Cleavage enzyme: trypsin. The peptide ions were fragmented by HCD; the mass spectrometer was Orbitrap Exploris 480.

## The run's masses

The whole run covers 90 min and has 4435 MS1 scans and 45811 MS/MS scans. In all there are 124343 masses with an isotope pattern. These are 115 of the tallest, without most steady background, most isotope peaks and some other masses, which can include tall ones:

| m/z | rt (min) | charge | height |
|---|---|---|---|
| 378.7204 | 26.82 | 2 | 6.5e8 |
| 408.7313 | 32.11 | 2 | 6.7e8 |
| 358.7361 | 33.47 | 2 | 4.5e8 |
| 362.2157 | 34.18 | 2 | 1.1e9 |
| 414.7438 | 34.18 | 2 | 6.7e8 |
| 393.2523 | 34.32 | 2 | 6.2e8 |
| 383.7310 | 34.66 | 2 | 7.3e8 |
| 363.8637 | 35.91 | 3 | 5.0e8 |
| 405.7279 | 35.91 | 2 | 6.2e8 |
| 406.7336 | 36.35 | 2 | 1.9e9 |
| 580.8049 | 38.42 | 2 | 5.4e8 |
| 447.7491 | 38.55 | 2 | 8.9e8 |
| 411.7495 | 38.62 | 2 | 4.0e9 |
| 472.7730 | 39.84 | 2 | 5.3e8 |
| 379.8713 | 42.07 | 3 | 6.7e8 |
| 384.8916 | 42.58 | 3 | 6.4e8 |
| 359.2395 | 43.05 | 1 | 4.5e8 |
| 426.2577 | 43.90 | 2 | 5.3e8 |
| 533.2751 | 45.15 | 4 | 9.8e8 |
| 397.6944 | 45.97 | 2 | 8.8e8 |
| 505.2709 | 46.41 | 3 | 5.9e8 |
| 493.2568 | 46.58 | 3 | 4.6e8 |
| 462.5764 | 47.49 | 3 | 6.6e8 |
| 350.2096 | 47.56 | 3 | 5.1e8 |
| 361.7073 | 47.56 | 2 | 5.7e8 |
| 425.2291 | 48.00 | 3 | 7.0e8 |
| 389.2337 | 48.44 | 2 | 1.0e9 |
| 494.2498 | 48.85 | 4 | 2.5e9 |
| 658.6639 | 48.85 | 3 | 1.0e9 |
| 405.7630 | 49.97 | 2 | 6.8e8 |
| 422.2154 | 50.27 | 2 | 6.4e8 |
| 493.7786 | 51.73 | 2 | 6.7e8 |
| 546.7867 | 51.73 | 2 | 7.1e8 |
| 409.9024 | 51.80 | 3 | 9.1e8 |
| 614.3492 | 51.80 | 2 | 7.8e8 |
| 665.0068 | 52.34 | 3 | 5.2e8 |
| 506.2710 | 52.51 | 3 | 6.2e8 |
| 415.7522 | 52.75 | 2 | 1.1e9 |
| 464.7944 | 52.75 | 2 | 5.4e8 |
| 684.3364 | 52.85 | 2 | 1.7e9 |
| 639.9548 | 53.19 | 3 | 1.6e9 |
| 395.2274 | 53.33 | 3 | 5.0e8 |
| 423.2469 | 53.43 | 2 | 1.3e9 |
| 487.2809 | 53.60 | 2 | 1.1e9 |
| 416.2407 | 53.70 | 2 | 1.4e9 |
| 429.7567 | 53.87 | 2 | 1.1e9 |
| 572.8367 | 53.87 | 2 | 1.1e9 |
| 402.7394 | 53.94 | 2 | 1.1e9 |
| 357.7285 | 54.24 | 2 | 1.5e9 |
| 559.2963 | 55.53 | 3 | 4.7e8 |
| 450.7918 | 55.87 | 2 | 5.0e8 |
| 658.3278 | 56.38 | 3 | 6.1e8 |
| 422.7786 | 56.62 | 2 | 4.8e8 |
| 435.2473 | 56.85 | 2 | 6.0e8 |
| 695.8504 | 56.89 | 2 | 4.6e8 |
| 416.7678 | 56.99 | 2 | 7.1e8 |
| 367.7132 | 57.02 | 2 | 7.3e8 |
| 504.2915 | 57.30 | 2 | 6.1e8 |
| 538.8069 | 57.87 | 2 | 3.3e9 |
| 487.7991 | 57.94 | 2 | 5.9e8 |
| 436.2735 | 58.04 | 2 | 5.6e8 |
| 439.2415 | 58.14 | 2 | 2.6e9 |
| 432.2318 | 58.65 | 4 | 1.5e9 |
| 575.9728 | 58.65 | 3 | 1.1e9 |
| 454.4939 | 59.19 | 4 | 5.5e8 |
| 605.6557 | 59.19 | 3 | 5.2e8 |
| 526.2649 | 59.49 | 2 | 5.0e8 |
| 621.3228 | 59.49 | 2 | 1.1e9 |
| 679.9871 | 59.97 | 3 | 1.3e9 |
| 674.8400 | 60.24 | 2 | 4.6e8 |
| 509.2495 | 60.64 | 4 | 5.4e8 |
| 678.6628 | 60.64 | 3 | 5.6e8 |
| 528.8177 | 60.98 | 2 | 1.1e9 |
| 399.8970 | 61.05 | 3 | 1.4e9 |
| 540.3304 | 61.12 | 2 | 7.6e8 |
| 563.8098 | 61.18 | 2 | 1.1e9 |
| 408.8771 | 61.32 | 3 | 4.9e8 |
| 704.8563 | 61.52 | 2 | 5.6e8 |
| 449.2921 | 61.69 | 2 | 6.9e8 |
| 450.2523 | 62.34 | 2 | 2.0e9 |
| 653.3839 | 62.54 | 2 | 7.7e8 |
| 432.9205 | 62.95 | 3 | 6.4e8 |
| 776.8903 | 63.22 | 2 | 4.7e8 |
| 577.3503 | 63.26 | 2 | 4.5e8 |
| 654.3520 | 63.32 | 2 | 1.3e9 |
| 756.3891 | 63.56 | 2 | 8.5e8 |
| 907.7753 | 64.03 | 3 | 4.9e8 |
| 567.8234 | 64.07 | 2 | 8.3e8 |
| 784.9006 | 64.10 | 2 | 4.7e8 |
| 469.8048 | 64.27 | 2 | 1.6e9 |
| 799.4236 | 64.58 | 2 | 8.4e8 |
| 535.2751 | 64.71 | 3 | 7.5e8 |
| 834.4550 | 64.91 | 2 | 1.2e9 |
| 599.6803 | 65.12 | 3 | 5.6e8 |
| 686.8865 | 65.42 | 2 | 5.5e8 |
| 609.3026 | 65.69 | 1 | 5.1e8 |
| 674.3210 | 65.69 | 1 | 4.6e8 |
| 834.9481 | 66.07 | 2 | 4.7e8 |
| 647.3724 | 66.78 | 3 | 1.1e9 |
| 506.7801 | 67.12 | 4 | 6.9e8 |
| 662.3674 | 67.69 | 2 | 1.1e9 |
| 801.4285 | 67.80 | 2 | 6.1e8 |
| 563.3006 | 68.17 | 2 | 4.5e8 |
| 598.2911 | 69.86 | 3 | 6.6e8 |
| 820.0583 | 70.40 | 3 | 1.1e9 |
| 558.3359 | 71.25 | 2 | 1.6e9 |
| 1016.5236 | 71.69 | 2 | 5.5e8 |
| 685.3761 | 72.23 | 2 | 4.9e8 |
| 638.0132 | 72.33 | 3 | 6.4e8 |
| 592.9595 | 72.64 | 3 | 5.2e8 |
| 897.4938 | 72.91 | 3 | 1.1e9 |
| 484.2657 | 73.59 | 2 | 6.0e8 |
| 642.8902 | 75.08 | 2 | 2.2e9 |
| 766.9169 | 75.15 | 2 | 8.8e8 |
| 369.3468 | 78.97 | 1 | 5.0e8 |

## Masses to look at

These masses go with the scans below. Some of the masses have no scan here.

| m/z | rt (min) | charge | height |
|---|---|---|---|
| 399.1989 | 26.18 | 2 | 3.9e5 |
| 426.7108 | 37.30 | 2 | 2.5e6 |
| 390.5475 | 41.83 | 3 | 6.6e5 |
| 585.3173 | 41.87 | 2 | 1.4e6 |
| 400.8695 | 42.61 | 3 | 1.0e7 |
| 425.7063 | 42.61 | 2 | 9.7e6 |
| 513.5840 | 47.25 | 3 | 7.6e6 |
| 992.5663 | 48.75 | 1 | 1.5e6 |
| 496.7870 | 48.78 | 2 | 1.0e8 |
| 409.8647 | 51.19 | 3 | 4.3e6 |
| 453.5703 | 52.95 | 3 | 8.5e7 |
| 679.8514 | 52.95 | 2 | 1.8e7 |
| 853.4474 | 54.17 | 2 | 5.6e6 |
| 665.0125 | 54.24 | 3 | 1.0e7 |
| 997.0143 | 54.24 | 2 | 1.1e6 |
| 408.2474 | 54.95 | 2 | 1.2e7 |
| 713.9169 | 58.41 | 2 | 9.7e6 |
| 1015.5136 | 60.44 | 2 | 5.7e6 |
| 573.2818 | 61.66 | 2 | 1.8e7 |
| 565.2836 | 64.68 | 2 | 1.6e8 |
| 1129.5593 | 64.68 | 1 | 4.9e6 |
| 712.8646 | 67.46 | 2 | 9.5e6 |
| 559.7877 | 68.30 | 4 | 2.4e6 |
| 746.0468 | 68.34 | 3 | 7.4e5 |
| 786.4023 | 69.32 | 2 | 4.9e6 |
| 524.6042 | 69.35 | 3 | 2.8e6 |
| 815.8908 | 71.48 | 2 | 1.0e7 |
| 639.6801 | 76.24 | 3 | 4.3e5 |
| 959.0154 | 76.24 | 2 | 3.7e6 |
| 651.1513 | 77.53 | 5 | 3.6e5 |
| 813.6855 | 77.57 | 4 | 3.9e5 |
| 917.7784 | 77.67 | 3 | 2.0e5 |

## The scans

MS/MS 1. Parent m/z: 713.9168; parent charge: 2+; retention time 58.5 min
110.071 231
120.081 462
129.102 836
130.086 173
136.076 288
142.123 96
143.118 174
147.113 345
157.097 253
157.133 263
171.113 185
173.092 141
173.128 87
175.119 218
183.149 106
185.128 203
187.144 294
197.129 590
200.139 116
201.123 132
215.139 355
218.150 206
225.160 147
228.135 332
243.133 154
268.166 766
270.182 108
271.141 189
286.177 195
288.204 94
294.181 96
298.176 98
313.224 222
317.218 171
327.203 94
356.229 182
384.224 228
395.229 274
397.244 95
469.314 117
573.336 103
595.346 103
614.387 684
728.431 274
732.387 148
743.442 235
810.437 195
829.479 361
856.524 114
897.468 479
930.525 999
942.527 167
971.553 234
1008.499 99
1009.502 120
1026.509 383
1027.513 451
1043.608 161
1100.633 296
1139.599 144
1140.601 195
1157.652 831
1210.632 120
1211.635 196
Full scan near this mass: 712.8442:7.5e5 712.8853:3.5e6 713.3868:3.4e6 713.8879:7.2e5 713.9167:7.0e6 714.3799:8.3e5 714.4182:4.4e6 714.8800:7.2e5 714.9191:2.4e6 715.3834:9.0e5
Candidates:
- GVIGGITTNPSLVAK (0.99)
Ion assignments:
- a2, 129.102
- y1-NH3, 130.086
- y1, 147.113
- b2, 157.097
- y2-H2O, 200.139
- y2-NH3, 201.123
- y2, 218.150
- IGG internal, 228.135
- b3, 270.182
- PSL internal, 298.176
- y3, 317.218
- b4, 327.203
- a5, 356.229
- b5, 384.224
- PSLV internal, 397.244
- y6, 614.387
- y7, 728.431
- y8, 829.479
- y9, 930.525
- y10, 1043.608
- y11, 1100.633
- y12, 1157.652

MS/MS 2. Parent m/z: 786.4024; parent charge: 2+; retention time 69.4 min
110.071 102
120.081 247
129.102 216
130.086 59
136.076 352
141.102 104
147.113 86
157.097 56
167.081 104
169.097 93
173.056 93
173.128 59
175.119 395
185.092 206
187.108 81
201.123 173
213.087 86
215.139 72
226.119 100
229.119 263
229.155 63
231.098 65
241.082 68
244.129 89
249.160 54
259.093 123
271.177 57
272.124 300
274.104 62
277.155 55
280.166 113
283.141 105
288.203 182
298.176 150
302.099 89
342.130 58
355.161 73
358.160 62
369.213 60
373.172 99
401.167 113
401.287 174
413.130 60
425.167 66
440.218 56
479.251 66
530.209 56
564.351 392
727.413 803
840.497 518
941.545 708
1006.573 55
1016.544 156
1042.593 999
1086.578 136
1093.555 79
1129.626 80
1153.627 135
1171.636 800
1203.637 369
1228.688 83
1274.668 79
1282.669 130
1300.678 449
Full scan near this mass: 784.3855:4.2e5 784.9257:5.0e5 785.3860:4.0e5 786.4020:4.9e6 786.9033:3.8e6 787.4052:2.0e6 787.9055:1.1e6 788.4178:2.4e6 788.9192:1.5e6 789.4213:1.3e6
Candidates:
- GDVEETTLYYIIR (0.99)
Ion assignments:
- imm Y, 136.076
- b2, 173.056
- y1, 175.119
- VE-CO internal, 201.123
- ET-H2O internal, 213.087
- TL internal, 215.139
- VE internal, 229.119
- ET internal, 231.098
- EE-H2O internal, 241.082
- a3, 244.129
- LY-CO internal, 249.160
- EE internal, 259.093
- y2-NH3, 271.177
- b3, 272.124
- LY internal, 277.155
- y2, 288.203
- VEE internal, 358.160
- a4, 373.172
- b4, 401.167
- y3, 401.287
- LYY internal, 440.218
- TTLY internal, 479.251
- b5, 530.209
- y4, 564.351
- y5, 727.413
- y6, 840.497
- y7, 941.545
- y8, 1042.593
- y9-H2O, 1153.627
- y9, 1171.636
- y10-H2O, 1282.669
- y10, 1300.678

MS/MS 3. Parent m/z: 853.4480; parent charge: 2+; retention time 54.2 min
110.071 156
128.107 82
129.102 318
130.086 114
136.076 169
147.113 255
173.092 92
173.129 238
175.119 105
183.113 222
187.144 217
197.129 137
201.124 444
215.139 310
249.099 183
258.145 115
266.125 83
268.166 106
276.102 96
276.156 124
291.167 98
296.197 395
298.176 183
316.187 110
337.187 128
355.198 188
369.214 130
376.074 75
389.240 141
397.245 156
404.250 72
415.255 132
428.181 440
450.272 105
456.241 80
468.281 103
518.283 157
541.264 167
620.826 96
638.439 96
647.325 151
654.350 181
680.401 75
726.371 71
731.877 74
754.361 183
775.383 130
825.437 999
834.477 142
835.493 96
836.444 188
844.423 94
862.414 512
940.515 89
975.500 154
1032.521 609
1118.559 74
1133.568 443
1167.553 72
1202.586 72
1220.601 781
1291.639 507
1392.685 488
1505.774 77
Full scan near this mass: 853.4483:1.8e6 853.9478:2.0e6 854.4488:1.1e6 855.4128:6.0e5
Candidates:
- VTITASTGLSQEEIEK (0.99)
Ion assignments:
- y1-H2O, 129.102
- y1-NH3, 130.086
- y1, 147.113
- TA internal, 173.092
- a2, 173.129
- b2-H2O, 183.113
- TI-CO internal, 187.144
- TI-H2O internal, 197.129
- b2, 201.124
- TI internal, 215.139
- y2-H2O, 258.145
- y2, 276.156
- b3-H2O, 296.197
- TIT-H2O internal, 298.176
- TIT internal, 316.187
- y3, 389.240
- b4-H2O, 397.245
- b4, 415.255
- b5-H2O, 468.281
- y4, 518.283
- y5, 647.325
- y6, 775.383
- y7, 862.414
- y8, 975.500
- y9, 1032.521
- y10, 1133.568
- y11-H2O, 1202.586
- y11, 1220.601
- y12, 1291.639
- y13, 1392.685
- y14, 1505.774

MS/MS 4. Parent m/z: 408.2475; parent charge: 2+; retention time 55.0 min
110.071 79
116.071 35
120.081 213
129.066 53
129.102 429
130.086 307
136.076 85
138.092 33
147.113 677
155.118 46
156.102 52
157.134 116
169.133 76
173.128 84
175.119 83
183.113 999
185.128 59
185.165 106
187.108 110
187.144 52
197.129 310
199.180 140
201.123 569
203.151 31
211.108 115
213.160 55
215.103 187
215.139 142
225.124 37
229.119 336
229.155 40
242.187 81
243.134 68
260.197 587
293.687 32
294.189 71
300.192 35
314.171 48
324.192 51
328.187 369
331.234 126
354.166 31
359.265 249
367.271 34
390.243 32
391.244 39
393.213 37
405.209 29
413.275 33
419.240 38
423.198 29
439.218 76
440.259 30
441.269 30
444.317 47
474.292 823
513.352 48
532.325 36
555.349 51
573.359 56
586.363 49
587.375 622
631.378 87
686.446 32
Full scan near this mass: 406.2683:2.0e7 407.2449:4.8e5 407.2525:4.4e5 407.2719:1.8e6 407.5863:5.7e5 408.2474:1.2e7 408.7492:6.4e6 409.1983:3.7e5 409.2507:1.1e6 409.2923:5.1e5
Candidates:
- EVIDVLK (0.95)
Ion assignments:
- y1-H2O, 129.102
- y1-NH3, 130.086
- y1, 147.113
- VI-CO internal, 185.165
- DV-CO internal, 187.108
- a2, 201.123
- b2-H2O, 211.108
- VI internal, 213.160
- DV internal, 215.103
- b2, 229.119
- y2-H2O, 242.187
- y2, 260.197
- y5++, 294.189
- b3-H2O, 324.192
- VID internal, 328.187
- y3, 359.265
- b4-H2O, 439.218
- IDVL internal, 441.269
- y4, 474.292
- y5, 587.375
- y6, 686.446

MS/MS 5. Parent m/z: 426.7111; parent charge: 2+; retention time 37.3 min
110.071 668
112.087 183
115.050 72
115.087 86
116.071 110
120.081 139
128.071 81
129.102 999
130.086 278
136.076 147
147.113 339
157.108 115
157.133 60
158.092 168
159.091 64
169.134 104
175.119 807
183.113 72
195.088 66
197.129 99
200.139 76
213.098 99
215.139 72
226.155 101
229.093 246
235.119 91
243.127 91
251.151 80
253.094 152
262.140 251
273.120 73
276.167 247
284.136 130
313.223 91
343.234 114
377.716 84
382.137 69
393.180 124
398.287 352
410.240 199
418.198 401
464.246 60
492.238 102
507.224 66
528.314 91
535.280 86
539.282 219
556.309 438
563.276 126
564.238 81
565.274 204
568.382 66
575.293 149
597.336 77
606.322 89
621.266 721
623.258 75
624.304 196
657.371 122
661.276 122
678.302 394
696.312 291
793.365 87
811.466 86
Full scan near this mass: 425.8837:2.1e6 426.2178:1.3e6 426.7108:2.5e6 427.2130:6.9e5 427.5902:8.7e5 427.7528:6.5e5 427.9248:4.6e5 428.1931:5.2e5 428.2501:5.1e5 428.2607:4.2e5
Candidates:
- RMGFADR (0.98)
Ion assignments:
- imm R-NH3, 112.087
- imm F, 120.081
- y1-H2O, 157.108
- y1-NH3, 158.092
- y1, 175.119
- y2-NH3, 273.120
- p-NH3++, 418.198
- a4, 464.246
- b4, 492.238
- a5, 535.280
- b5, 563.276
- y5, 565.274
- b6-NH3, 661.276
- b6, 678.302
- y6, 696.312

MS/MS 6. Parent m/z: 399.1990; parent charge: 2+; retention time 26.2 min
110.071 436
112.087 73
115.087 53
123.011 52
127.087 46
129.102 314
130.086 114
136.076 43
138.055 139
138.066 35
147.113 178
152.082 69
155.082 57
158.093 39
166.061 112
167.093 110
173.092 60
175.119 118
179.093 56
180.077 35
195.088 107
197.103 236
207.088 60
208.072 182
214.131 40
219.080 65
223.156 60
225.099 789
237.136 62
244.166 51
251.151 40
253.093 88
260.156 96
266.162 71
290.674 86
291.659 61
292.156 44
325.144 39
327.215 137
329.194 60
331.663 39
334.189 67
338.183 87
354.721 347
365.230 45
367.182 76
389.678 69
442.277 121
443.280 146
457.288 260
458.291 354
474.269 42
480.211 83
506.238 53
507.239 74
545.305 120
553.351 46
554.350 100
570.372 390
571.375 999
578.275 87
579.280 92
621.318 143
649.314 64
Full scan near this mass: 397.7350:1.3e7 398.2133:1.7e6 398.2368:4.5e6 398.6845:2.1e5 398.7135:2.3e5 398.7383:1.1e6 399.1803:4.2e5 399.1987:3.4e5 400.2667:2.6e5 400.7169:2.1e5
Candidates:
- DHAEAVR (0.75)
- something unlisted (0.25)
Ion assignments:
- imm H, 110.071
- imm R-NH3, 112.087
- y1-NH3, 158.093
- y1, 175.119
- a2, 225.099
- b2, 253.093
- y3-H2O, 327.215
- y4, 474.269
- y5, 545.305

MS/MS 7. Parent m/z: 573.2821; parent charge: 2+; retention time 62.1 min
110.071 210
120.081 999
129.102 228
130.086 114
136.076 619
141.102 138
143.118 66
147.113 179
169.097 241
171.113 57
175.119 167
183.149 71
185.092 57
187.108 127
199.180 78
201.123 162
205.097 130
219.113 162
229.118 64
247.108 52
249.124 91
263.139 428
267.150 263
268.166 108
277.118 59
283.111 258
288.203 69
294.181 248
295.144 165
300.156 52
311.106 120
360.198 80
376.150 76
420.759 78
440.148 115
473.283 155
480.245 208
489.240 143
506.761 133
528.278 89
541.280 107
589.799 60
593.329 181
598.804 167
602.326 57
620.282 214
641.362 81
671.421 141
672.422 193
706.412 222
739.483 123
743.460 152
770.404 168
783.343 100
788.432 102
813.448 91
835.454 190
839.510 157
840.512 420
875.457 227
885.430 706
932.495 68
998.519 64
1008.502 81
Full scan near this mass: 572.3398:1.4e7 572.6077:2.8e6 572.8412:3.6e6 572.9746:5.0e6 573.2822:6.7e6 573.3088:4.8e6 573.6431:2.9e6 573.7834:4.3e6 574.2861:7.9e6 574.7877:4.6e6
Candidates:
- M[Oxidation]YELLGEFK (0.99)
Ion assignments:
- imm F, 120.081
- y1-H2O, 129.102
- y1-NH3, 130.086
- imm Y, 136.076
- y1, 147.113
- b2-CH4SO, 247.108
- a2, 283.111
- y2, 294.181
- LGE internal, 300.156
- b2, 311.106
- b3-CH4SO, 376.150
- b3, 440.148
- y4, 480.245
- p-CH4SO++, 541.280
- y5, 593.329
- y6, 706.412
- y7, 835.454
- y8, 998.519

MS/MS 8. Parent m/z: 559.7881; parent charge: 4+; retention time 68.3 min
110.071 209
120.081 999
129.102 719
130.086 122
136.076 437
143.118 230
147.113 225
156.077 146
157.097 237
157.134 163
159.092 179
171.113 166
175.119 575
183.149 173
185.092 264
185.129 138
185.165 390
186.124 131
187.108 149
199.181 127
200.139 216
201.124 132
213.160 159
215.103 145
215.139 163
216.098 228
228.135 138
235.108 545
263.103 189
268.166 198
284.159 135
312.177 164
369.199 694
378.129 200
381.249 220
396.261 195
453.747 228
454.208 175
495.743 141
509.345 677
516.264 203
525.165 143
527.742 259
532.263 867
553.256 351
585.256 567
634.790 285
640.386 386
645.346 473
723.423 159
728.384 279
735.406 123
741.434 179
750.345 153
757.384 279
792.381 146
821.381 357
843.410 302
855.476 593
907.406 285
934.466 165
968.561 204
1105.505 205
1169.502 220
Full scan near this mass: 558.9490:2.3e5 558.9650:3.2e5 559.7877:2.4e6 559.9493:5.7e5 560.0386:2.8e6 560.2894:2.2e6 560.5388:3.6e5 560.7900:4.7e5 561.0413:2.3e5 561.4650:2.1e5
Candidates:
- KPGLIMTNLVDFDM[Oxidation]LYGHR (0.99)
Ion assignments:
- imm H, 110.071
- imm F, 120.081
- imm Y, 136.076
- GL-CO internal, 143.118
- GL internal, 171.113
- y1, 175.119
- LV-CO internal, 185.165
- VD-CO internal, 187.108
- NL-CO internal, 200.139
- LV internal, 213.160
- VD internal, 215.103
- TN internal, 216.098
- NL internal, 228.135
- DF-CO internal, 235.108
- DF internal, 263.103
- PGL internal, 268.166
- y2, 312.177
- y3, 369.199
- DFD internal, 378.129
- PGLI internal, 381.249
- b4, 396.261
- y7++, 454.208
- y8-CH4SO++, 495.743
- b5, 509.345
- DFDM[Oxidation] internal, 525.165
- y8++, 527.742
- y4, 532.263
- y9-CH4SO++, 553.256
- y9++, 585.256
- y10++, 634.790
- b6, 640.386
- y5, 645.346
- b7-H2O, 723.423
- y6-CH4SO, 728.384
- b7, 741.434
- y6, 792.381
- y7-CH4SO, 843.410
- b8, 855.476
- y7, 907.406
- b16++, 934.466
- b9, 968.561
- y9-CH4SO, 1105.505
- y9, 1169.502

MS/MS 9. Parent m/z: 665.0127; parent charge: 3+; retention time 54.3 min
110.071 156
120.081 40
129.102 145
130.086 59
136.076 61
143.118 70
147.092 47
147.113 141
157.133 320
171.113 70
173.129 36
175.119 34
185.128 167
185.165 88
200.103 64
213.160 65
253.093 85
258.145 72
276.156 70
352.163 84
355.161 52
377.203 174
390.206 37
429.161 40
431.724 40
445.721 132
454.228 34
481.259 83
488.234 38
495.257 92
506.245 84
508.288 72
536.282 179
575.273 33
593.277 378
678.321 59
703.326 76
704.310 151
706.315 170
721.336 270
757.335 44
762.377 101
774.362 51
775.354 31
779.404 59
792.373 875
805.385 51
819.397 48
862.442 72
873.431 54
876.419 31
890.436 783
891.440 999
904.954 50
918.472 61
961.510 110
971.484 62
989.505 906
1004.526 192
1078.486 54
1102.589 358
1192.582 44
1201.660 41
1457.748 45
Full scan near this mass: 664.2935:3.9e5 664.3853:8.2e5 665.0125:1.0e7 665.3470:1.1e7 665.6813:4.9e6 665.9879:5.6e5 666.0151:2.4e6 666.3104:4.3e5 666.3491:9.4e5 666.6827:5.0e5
Candidates:
- ALVDHPEQVLVAQSETEK (0.99)
Ion assignments:
- imm H, 110.071
- y1-H2O, 129.102
- y1-NH3, 130.086
- VA-CO internal, 143.118
- y1, 147.113
- a2, 157.133
- VA internal, 171.113
- b2, 185.128
- LV-CO internal, 185.165
- AQ internal, 200.103
- LV internal, 213.160
- DH internal, 253.093
- y2-H2O, 258.145
- y2, 276.156
- y6-H2O++, 352.163
- PEQ internal, 355.161
- y3, 377.203
- b8++, 445.721
- PEQV internal, 454.228
- y4-H2O, 488.234
- b9++, 495.257
- y4, 506.245
- a5, 508.288
- b5, 536.282
- y5, 593.277
- y6-H2O, 703.326
- y6-NH3, 704.310
- y6, 721.336
- b7, 762.377
- y7-H2O, 774.362
- y7, 792.373
- a8, 862.442
- y8-H2O, 873.431
- b8, 890.436
- y8, 891.440
- y16++, 904.954
- a9, 961.510
- b9, 989.505
- y9, 1004.526
- b10, 1102.589
- b11, 1201.660
- y13, 1457.748

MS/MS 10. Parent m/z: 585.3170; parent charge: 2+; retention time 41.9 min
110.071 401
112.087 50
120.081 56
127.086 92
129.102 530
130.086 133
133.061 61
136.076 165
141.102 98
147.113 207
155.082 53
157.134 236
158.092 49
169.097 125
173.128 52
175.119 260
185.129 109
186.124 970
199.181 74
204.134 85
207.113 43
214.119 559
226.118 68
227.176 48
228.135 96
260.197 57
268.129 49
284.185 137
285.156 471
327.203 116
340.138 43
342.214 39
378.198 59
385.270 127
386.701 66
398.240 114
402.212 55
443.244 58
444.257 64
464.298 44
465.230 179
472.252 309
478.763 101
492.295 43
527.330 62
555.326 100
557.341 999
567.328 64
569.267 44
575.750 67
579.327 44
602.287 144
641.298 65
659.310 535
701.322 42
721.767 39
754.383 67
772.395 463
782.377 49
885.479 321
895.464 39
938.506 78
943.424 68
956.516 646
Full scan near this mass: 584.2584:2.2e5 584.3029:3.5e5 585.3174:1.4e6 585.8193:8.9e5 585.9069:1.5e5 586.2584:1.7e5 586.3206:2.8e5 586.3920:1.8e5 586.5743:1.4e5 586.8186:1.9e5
Candidates:
- NVALLGHSSSGK (0.99)
Ion assignments:
- imm H, 110.071
- y1-H2O, 129.102
- y1-NH3, 130.086
- y1, 147.113
- AL-CO internal, 157.134
- AL internal, 185.129
- a2, 186.124
- LL-CO internal, 199.181
- y2, 204.134
- b2, 214.119
- LL internal, 227.176
- b3-NH3, 268.129
- b3, 285.156
- y4, 378.198
- y8++, 386.701
- b4, 398.240
- y9++, 443.244
- y5, 465.230
- y10++, 478.763
- y6, 602.287
- y7-H2O, 641.298
- y7, 659.310
- y8-H2O, 754.383
- y8, 772.395
- y9, 885.479
- y10-H2O, 938.506
- y10, 956.516

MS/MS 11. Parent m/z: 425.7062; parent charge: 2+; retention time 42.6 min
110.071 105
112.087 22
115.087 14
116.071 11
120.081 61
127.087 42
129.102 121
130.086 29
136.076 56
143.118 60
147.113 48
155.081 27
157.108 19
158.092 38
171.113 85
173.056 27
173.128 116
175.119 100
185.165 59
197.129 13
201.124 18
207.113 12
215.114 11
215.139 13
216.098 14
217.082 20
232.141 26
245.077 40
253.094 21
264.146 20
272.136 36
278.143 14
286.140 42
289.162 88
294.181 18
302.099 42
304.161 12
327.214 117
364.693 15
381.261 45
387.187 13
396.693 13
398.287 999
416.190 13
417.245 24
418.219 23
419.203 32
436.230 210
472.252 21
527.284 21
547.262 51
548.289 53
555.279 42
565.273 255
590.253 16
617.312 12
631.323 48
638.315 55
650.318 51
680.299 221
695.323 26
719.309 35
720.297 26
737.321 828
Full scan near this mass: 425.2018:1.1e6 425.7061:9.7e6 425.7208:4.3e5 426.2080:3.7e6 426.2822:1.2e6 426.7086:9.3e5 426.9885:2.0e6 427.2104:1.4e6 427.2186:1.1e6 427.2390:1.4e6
Candidates:
- IGDEFGGR (0.99)
Ion assignments:
- imm R-NH3, 112.087
- imm F, 120.081
- a2, 143.118
- y1-H2O, 157.108
- y1-NH3, 158.092
- b2, 171.113
- GD internal, 173.056
- y1, 175.119
- y2-NH3, 215.114
- DE-CO internal, 217.082
- y2, 232.141
- DE internal, 245.077
- y3-NH3, 272.136
- b3, 286.140
- y3, 289.162
- GDE internal, 302.099
- y4-H2O, 418.219
- y4-NH3, 419.203
- y4, 436.230
- y5-H2O, 547.262
- y5, 565.273
- y6, 680.299
- y7-H2O, 719.309
- y7-NH3, 720.297
- y7, 737.321

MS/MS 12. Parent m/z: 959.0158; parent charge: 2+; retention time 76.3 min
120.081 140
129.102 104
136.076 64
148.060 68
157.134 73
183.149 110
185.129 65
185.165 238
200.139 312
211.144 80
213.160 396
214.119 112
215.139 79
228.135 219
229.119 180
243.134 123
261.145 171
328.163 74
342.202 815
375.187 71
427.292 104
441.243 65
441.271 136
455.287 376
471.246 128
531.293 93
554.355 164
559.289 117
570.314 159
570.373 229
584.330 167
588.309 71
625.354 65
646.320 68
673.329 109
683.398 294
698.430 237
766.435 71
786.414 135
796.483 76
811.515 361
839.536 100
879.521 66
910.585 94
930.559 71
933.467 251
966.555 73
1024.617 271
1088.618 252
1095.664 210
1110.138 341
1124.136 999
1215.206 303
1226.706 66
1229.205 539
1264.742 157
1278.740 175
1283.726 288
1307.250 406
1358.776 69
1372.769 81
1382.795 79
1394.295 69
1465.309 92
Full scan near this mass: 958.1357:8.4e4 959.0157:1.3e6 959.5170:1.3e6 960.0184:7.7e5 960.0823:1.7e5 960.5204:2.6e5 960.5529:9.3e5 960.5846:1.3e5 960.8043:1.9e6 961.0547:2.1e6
Candidates:
- IVEIVELTSPTFGGVNLE (0.99)
Ion assignments:
- imm F, 120.081
- y1, 148.060
- a2, 185.165
- b2, 213.160
- GGV internal, 214.119
- y2-H2O, 243.134
- y2, 261.145
- GGVN internal, 328.163
- b3, 342.202
- y3, 375.187
- a4, 427.292
- VEIV internal, 441.271
- b4, 455.287
- EIVE internal, 471.246
- b5, 554.355
- PTFGGV internal, 559.289
- b6, 683.398
- b7, 796.483
- b8-H2O, 879.521
- y9, 933.467
- b9-H2O, 966.555

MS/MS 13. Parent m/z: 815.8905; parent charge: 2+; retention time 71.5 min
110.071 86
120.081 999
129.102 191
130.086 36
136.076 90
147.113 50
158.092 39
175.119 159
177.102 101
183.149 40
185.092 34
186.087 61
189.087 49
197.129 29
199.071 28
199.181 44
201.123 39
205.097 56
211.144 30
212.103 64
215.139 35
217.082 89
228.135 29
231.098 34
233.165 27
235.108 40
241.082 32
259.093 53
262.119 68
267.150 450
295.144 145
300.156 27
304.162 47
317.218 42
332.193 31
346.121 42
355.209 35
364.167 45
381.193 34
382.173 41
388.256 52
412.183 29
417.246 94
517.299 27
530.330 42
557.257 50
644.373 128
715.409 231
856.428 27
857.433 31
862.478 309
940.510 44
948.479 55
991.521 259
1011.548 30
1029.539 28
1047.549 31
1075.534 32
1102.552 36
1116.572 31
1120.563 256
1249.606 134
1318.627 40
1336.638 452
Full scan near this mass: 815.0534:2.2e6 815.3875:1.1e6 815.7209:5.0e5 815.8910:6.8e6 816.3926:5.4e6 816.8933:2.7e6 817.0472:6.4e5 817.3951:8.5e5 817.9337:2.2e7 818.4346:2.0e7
Candidates:
- FFSEEEFANILER (0.99)
Ion assignments:
- imm F, 120.081
- y1-NH3, 158.092
- y1, 175.119
- AN internal, 186.087
- SE-CO internal, 189.087
- SE-H2O internal, 199.071
- SE internal, 217.082
- NI internal, 228.135
- EE-CO internal, 231.098
- FS internal, 235.108
- EE-H2O internal, 241.082
- EE internal, 259.093
- a2, 267.150
- b2, 295.144
- y2, 304.162
- b3-H2O, 364.167
- b3, 382.173
- y3, 417.246
- y4, 530.330
- y5, 644.373
- y6, 715.409
- y7, 862.478
- y8, 991.521
- y9-H2O, 1102.552
- y9, 1120.563
- y10, 1249.606
- y11-H2O, 1318.627
- y11, 1336.638

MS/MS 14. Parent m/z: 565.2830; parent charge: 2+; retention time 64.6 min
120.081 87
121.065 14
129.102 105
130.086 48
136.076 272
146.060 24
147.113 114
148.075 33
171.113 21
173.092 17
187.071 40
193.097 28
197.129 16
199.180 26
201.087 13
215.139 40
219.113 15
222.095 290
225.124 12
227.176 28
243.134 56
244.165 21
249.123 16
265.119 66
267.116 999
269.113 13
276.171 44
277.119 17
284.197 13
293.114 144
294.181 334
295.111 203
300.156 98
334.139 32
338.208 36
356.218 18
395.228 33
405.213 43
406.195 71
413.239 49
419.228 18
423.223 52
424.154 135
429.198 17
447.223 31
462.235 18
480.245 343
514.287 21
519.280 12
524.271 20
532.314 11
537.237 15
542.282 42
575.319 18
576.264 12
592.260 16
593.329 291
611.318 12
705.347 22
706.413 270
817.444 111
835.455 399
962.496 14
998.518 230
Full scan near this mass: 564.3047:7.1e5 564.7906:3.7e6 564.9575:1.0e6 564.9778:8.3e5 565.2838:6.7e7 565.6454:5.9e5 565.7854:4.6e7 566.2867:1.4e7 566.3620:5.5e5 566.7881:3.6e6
Against scan 7, the neutral mass is about 16.00 Da lighter. The peaks in common include scan 7's y1, y2, y4, y5, y6, y7 and y8. Moved by the same mass: scan 7's b2 to 295.111, b3 to 424.154.
Candidates:
- MYELLGEFK (0.99)
Ion assignments:
- imm F, 120.081
- y1-H2O, 129.102
- y1-NH3, 130.086
- imm Y, 136.076
- y1, 147.113
- LG internal, 171.113
- GE internal, 187.071
- LL-CO internal, 199.180
- EL-CO internal, 215.139
- EL-H2O internal, 225.124
- LL internal, 227.176
- EL internal, 243.134
- EF-CO internal, 249.123
- YE-CO internal, 265.119
- a2, 267.116
- y2-H2O, 276.171
- EF internal, 277.119
- LLG internal, 284.197
- YE internal, 293.114
- y2, 294.181
- b2, 295.111
- LGE internal, 300.156
- GEF internal, 334.139
- ELL-H2O internal, 338.208
- ELL internal, 356.218
- y3-H2O, 405.213
- y3-NH3, 406.195
- ELLG internal, 413.239
- y3, 423.223
- b3, 424.154
- LGEF internal, 447.223
- y4-H2O, 462.235
- y4, 480.245
- YELL internal, 519.280
- b4, 537.237
- y5-H2O, 575.319
- y5, 593.329
- y6, 706.413
- y7-H2O, 817.444
- y7, 835.455
- y8, 998.518

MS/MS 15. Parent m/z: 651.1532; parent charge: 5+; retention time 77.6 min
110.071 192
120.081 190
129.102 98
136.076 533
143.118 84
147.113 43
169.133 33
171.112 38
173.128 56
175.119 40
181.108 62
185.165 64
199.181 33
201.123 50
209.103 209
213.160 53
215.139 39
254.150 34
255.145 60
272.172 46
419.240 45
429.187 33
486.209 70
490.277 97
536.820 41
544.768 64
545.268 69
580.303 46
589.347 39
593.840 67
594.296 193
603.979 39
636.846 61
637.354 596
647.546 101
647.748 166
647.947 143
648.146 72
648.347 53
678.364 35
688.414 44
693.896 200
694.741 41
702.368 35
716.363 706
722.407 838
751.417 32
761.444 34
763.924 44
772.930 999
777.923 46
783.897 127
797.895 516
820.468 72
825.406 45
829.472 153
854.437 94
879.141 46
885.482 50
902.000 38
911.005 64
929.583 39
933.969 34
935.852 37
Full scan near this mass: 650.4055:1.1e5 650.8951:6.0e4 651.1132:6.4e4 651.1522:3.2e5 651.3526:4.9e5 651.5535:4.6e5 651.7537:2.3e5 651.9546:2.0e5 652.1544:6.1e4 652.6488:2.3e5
Candidates:
- HAGYGLGFERVIMYLTGISNIRDVVAFPR (0.90)
Ion assignments:
- imm H, 110.071
- imm F, 120.081
- imm Y, 136.076
- GL-CO internal, 143.118
- GL internal, 171.112
- IS-CO internal, 173.128
- y1, 175.119
- a2, 181.108
- VI-CO internal, 185.165
- IS internal, 201.123
- b2, 209.103
- VI internal, 213.160
- LT internal, 215.139
- y2-NH3, 255.145
- y2, 272.172
- y3, 419.240
- b4, 429.187
- b5, 486.209
- y4, 490.277
- y9++, 536.820
- b10++, 544.768
- b10++ isotope, 545.268
- y5, 589.347
- y10++, 593.840
- b11++, 594.296
- y11++, 637.354
- p-H2O^5, 647.546
- p-NH3^5, 647.748
- p-NH3^5 isotope, 647.947
- p-NH3^5 2nd isotope, 648.146
- p-NH3^5 3rd isotope, 648.347
- y6, 688.414
- y12++, 693.896
- b13++, 716.363
- y13++, 722.407
- y14-H2O++, 763.924
- y14++, 772.930
- b14++, 797.895
- y15-H2O++, 820.468
- y15++, 829.472
- b15++, 854.437
- y16-H2O++, 902.000
- y16++, 911.005

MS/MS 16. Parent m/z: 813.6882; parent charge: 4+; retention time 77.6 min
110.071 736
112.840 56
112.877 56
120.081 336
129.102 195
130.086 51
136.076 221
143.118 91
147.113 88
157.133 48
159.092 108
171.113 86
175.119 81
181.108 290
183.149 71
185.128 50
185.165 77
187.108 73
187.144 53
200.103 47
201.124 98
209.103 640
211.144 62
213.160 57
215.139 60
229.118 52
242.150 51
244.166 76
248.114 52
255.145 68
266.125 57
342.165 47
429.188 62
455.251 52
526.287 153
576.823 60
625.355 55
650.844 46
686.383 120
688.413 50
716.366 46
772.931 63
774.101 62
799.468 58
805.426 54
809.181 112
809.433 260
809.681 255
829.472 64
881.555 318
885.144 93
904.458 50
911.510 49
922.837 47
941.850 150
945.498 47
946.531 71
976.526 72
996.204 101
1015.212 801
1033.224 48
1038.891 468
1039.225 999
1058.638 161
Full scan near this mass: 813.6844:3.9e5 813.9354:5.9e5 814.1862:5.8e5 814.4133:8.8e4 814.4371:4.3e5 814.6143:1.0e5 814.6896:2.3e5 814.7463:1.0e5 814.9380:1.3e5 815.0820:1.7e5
Same neutral mass as scan 15, in a different charge state and at about the same time. Recurring here: that scan's b2, b4, b13++, y1, y6, y14++ and y15++.
Candidates:
- HAGYGLGFERVIMYLTGISNIRDVVAFPR (0.90)
Ion assignments:
- imm H, 110.071
- imm F, 120.081
- imm Y, 136.076
- GL-CO internal, 143.118
- GL internal, 171.113
- y1, 175.119
- a2, 181.108
- VI-CO internal, 185.165
- LT-CO internal, 187.144
- IS internal, 201.124
- b2, 209.103
- VI internal, 213.160
- LT internal, 215.139
- b3-H2O, 248.114
- y2-NH3, 255.145
- b3, 266.125
- b4, 429.188
- b12++, 650.844
- y6, 688.413
- b13++, 716.366
- y14++, 772.931
- y20+++, 774.101
- p-H2O++++, 809.181
- p-NH3++++, 809.433
- p-NH3++++ isotope, 809.681
- y15++, 829.472
- y23+++, 885.144
- y24+++, 922.837
- y25+++, 941.850
- y17++, 976.526
- y26+++, 996.204
- y27+++, 1015.212
- y28+++, 1038.891
- y28+++ isotope, 1039.225

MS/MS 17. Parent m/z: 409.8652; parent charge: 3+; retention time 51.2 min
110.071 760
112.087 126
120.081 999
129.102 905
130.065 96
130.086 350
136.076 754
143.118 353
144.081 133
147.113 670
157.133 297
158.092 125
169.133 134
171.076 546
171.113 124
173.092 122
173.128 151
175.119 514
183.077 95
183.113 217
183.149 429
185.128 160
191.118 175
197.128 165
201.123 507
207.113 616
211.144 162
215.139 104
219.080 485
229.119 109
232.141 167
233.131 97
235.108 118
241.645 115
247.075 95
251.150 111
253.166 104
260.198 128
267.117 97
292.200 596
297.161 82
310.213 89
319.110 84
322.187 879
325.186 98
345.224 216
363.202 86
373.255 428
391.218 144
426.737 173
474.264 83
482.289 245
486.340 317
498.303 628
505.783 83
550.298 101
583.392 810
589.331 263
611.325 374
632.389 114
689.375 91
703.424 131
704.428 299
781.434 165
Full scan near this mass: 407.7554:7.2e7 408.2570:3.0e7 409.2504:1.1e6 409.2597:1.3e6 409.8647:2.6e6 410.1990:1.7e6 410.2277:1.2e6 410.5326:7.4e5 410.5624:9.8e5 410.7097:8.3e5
Candidates:
- DMEAGIEHLGR (0.99)
Ion assignments:
- imm H, 110.071
- imm R-NH3, 112.087
- y1-NH3, 158.092
- y1, 175.119
- a2, 219.080
- y2, 232.141
- y4-NH3++, 233.131
- y4++, 241.645
- b2, 247.075
- y5-H2O++, 297.161
- y3, 345.224
- y7++, 391.218
- y8++, 426.737
- y5, 611.325
- y7, 781.434

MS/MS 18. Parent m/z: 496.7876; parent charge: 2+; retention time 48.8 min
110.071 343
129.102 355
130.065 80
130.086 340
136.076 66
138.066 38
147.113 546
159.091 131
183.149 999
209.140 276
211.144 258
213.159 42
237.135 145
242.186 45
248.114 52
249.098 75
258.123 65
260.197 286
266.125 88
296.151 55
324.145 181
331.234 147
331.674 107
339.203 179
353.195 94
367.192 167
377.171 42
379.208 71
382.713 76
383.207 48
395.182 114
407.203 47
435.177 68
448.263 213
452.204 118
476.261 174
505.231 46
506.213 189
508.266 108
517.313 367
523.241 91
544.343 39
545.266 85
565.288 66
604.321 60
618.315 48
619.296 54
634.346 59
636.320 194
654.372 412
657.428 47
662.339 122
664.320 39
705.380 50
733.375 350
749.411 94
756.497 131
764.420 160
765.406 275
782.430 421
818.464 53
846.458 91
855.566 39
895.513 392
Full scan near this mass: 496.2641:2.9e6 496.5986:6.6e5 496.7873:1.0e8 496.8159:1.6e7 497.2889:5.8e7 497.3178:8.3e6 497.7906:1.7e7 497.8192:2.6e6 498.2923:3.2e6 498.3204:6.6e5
Candidates:
- PLQHWALK (0.99)
Ion assignments:
- imm H, 110.071
- y1-H2O, 129.102
- y1-NH3, 130.086
- y1, 147.113
- imm W, 159.091
- a2, 183.149
- b2, 211.144
- y2-H2O, 242.186
- WA internal, 258.123
- y2, 260.197
- QH internal, 266.125
- HW-CO internal, 296.151
- HW internal, 324.145
- y3, 331.234
- b5++, 331.674
- b3, 339.203
- b6++, 367.192
- LQH internal, 379.208
- y6-NH3++, 383.207
- HWA internal, 395.182
- y7++, 448.263
- QHW internal, 452.204
- b4, 476.261
- HWAL internal, 508.266
- y4, 517.313
- QHWA internal, 523.241
- LQHW internal, 565.288
- a5, 634.346
- y5, 654.372
- b5, 662.339
- a6, 705.380
- b6, 733.375
- y6-NH3, 765.406
- y6, 782.430
- a7, 818.464
- b7, 846.458
- y7, 895.513

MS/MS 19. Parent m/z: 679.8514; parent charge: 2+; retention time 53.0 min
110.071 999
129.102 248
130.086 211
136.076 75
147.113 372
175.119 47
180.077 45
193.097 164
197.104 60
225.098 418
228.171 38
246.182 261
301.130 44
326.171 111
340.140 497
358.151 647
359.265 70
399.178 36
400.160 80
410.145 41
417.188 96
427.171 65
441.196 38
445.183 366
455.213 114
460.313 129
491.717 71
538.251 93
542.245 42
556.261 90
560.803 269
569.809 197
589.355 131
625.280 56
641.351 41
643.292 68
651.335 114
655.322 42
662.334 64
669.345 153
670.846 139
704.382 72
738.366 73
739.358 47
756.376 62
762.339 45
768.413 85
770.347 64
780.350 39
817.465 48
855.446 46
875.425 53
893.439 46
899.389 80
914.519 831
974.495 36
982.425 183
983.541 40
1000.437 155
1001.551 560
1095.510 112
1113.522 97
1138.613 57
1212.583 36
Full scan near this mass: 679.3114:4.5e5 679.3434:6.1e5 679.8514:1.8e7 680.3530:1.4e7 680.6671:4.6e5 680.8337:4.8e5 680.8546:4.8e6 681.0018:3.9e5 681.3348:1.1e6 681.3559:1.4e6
Candidates:
- GYHSPLDETLVK (0.99)
Ion assignments:
- imm H, 110.071
- y1-H2O, 129.102
- y1-NH3, 130.086
- imm Y, 136.076
- y1, 147.113
- a2, 193.097
- HS-CO internal, 197.104
- HS internal, 225.098
- y2-H2O, 228.171
- y2, 246.182
- YH internal, 301.130
- PLD internal, 326.171
- b3-H2O, 340.140
- b3, 358.151
- y3, 359.265
- a4, 417.188
- b4-H2O, 427.171
- b8-H2O++, 441.196
- b4, 445.183
- PLDE internal, 455.213
- y4, 460.313
- b9-H2O++, 491.717
- PLDET internal, 556.261
- y10-H2O++, 560.803
- y10++, 569.809
- y5, 589.355
- y11++, 651.335
- b6, 655.322
- PLDETL internal, 669.345
- p-H2O++, 670.846
- y6, 704.382
- b7, 770.347
- y7, 817.465
- b8, 899.389
- y8, 914.519
- b9-H2O, 982.425
- y9-H2O, 983.541
- b9, 1000.437
- y9, 1001.551
- b10-H2O, 1095.510
- b10, 1113.522
- y10, 1138.613
- b11, 1212.583

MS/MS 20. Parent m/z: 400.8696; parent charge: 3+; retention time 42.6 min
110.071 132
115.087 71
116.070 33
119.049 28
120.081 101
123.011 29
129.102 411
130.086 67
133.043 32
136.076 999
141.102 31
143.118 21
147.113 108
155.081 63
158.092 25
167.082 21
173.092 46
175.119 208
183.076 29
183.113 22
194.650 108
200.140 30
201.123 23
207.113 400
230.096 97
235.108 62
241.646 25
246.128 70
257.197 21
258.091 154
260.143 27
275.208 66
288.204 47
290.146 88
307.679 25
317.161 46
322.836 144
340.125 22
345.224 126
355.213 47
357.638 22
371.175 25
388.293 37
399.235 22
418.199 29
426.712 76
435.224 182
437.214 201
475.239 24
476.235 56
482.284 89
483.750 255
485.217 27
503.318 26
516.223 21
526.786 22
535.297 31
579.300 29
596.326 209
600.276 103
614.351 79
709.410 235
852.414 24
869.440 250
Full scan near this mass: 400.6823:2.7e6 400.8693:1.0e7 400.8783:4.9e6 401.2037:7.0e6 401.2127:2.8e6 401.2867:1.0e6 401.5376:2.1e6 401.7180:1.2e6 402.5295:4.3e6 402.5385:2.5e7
Candidates:
- YAPC[Carbamidomethyl]INHGIR (0.99)
Ion assignments:
- imm H, 110.071
- imm C(cam), 133.043
- imm Y, 136.076
- y1-NH3, 158.092
- y1, 175.119
- a2, 207.113
- PC[Carbamidomethyl]-CO internal, 230.096
- b2, 235.108
- y4++, 241.646
- PC[Carbamidomethyl] internal, 258.091
- y2, 288.204
- y8+++, 322.836
- y3, 345.224
- y6++, 355.213
- PC[Carbamidomethyl]I internal, 371.175
- y7-NH3++, 426.712
- y7++, 435.224
- y8-NH3++, 475.239
- y4, 482.284
- y8++, 483.750
- PC[Carbamidomethyl]IN internal, 485.217
- y5-NH3, 579.300
- y5, 596.326
- y6, 709.410
- y7-NH3, 852.414
- y7, 869.440

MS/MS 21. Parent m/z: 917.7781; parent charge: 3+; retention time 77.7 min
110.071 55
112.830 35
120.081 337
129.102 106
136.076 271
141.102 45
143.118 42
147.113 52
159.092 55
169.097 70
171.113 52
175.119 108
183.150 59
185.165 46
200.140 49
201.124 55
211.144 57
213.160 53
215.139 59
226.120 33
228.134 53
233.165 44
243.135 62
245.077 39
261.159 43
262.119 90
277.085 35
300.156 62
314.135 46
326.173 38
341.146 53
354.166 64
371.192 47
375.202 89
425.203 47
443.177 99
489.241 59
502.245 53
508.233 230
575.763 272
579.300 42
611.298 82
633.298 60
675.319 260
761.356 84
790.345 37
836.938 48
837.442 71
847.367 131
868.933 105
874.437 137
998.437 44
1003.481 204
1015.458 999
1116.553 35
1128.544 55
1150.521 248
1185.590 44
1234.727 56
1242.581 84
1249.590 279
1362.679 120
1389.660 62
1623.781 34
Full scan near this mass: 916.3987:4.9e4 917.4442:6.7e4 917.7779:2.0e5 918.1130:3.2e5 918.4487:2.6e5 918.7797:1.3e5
Candidates:
- [Gln->pyro-Glu]-QELASHQLEMVLFNLPAGDWGAGER (0.99)
Ion assignments:
- imm H, 110.071
- imm F, 120.081
- PA-CO internal, 141.102
- imm W, 159.092
- PA internal, 169.097
- y1, 175.119
- LP-CO internal, 183.150
- VL-CO internal, 185.165
- NL-CO internal, 200.140
- LP internal, 211.144
- VL internal, 213.160
- EL-CO internal, 215.139
- PAG internal, 226.120
- NL internal, 228.134
- LF-CO internal, 233.165
- EL internal, 243.135
- LF internal, 261.159
- FN internal, 262.119
- a3, 326.173
- PAGD internal, 341.146
- b3, 354.166
- QLE internal, 371.192
- LFN internal, 375.202
- b4, 425.203
- y5, 489.241
- y10++, 508.233
- b10++, 575.763
- y6, 675.319
- y7, 790.345
- y8, 847.367
- b15++, 868.933
- y10-NH3, 998.437
- y10, 1015.458
- y11, 1128.544
- b10, 1150.521
- y12, 1242.581
- b11, 1249.590
- b12, 1362.679
- y13, 1389.660
- b14, 1623.781

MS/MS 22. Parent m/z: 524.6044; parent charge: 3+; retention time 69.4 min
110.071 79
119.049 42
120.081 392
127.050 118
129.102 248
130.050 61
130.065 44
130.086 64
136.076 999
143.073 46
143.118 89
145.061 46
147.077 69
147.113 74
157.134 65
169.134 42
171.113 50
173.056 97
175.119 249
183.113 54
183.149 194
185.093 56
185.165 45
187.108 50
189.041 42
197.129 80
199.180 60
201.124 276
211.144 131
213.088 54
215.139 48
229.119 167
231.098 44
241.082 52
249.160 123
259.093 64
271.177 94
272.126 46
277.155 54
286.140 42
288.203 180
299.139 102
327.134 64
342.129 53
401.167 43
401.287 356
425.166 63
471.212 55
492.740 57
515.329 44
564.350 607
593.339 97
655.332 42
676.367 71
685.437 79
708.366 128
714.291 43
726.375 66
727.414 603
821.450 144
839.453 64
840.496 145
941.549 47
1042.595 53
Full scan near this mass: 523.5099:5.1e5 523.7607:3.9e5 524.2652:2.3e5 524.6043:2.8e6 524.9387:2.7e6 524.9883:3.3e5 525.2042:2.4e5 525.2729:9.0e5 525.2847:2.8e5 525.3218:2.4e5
Same neutral mass as scan 2, at another charge and at about the same time. Recurring here: that scan's y1, y2, y3, y4, y5, y6, y7 and y8.
Candidates:
- GDVEETTLYYIIR (0.99)
Ion assignments:
- imm Y, 136.076
- a2, 145.061
- b2, 173.056
- y1, 175.119
- TL-H2O internal, 197.129
- VE-CO internal, 201.124
- ET-H2O internal, 213.088
- TL internal, 215.139
- VE internal, 229.119
- ET internal, 231.098
- EE-H2O internal, 241.082
- LY-CO internal, 249.160
- EE internal, 259.093
- y2-NH3, 271.177
- b3, 272.126
- LY internal, 277.155
- y2, 288.203
- YY-CO internal, 299.139
- YY internal, 327.134
- b4, 401.167
- y3, 401.287
- y4, 564.350
- b7-H2O, 714.291
- y5, 727.414
- y6, 840.496
- y7, 941.549
- y8, 1042.595

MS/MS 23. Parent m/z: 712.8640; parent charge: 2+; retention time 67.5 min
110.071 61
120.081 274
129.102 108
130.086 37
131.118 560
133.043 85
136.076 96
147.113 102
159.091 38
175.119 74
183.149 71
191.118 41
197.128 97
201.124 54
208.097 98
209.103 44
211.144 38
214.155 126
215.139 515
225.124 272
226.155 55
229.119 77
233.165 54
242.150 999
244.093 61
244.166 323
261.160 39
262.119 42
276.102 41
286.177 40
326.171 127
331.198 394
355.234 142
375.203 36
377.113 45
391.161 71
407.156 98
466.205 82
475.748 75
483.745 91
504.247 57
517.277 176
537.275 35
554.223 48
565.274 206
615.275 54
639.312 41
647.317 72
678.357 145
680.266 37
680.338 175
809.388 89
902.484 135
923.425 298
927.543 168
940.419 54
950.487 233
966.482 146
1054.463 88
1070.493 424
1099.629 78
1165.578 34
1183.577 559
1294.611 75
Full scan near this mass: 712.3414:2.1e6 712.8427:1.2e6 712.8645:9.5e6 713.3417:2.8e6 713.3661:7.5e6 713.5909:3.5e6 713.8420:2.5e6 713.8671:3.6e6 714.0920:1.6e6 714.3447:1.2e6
Candidates:
- LQLFNEYWSPK (0.99)
Ion assignments:
- imm F, 120.081
- y1-H2O, 129.102
- y1-NH3, 130.086
- imm Y, 136.076
- y1, 147.113
- imm W, 159.091
- a2, 214.155
- b2-NH3, 225.124
- y2-H2O, 226.155
- LF-CO internal, 233.165
- b2, 242.150
- NE internal, 244.093
- y2, 244.166
- LF internal, 261.160
- FN internal, 262.119
- y3, 331.198
- b3, 355.234
- LFN internal, 375.203
- FNE internal, 391.161
- NEY internal, 407.156
- LFNE internal, 504.247
- y4, 517.277
- FNEY internal, 554.223
- y10-H2O++, 647.317
- y5, 680.338
- y6, 809.388
- y7, 923.425
- y8, 1070.493
- y9-H2O, 1165.578
- y9, 1183.577
- y10-NH3, 1294.611
Probable co-eluting peptide: HAGAEVIC[Carbamidomethyl]TDVGM[Oxidation]AFPLDPPELMAHR [z=4] - y1 175.119, b2 209.103, b5 466.205, b6 565.274, b7 678.357, y8 950.487, b10 1054.463

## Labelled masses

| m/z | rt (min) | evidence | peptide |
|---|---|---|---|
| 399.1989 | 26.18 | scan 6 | DHAEAVR (uncertain) |
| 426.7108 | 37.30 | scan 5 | RMGFADR |
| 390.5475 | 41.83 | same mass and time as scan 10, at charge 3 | NVALLGHSSSGK |
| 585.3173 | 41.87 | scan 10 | NVALLGHSSSGK |
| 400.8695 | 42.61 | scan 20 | YAPC[Carbamidomethyl]INHGIR |
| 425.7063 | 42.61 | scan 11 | IGDEFGGR |
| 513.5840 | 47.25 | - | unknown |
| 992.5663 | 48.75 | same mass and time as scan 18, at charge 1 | PLQHWALK |
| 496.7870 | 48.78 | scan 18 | PLQHWALK |
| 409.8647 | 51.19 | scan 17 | DMEAGIEHLGR |
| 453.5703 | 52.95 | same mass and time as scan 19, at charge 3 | GYHSPLDETLVK |
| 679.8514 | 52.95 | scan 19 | GYHSPLDETLVK |
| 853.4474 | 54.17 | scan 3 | VTITASTGLSQEEIEK |
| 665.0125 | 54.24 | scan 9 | ALVDHPEQVLVAQSETEK |
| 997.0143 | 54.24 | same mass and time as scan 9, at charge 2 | ALVDHPEQVLVAQSETEK |
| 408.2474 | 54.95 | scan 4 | EVIDVLK |
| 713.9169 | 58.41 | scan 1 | GVIGGITTNPSLVAK |
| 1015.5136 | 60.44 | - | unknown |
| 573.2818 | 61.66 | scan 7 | M[Oxidation]YELLGEFK |
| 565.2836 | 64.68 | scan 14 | MYELLGEFK |
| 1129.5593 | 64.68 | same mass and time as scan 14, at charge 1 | MYELLGEFK |
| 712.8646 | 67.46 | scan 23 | LQLFNEYWSPK |
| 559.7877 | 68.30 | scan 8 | KPGLIMTNLVDFDM[Oxidation]LYGHR |
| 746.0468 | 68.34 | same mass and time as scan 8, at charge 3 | KPGLIMTNLVDFDM[Oxidation]LYGHR |
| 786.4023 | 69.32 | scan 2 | GDVEETTLYYIIR |
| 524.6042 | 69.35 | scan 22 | GDVEETTLYYIIR |
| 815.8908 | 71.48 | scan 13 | FFSEEEFANILER |
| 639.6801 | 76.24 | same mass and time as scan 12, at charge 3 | IVEIVELTSPTFGGVNLE |
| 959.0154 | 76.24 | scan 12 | IVEIVELTSPTFGGVNLE |
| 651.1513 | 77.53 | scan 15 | HAGYGLGFERVIMYLTGISNIRDVVAFPR |
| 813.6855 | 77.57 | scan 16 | HAGYGLGFERVIMYLTGISNIRDVVAFPR |
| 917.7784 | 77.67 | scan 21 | [Gln->pyro-Glu]-QELASHQLEMVLFNLPAGDWGAGER |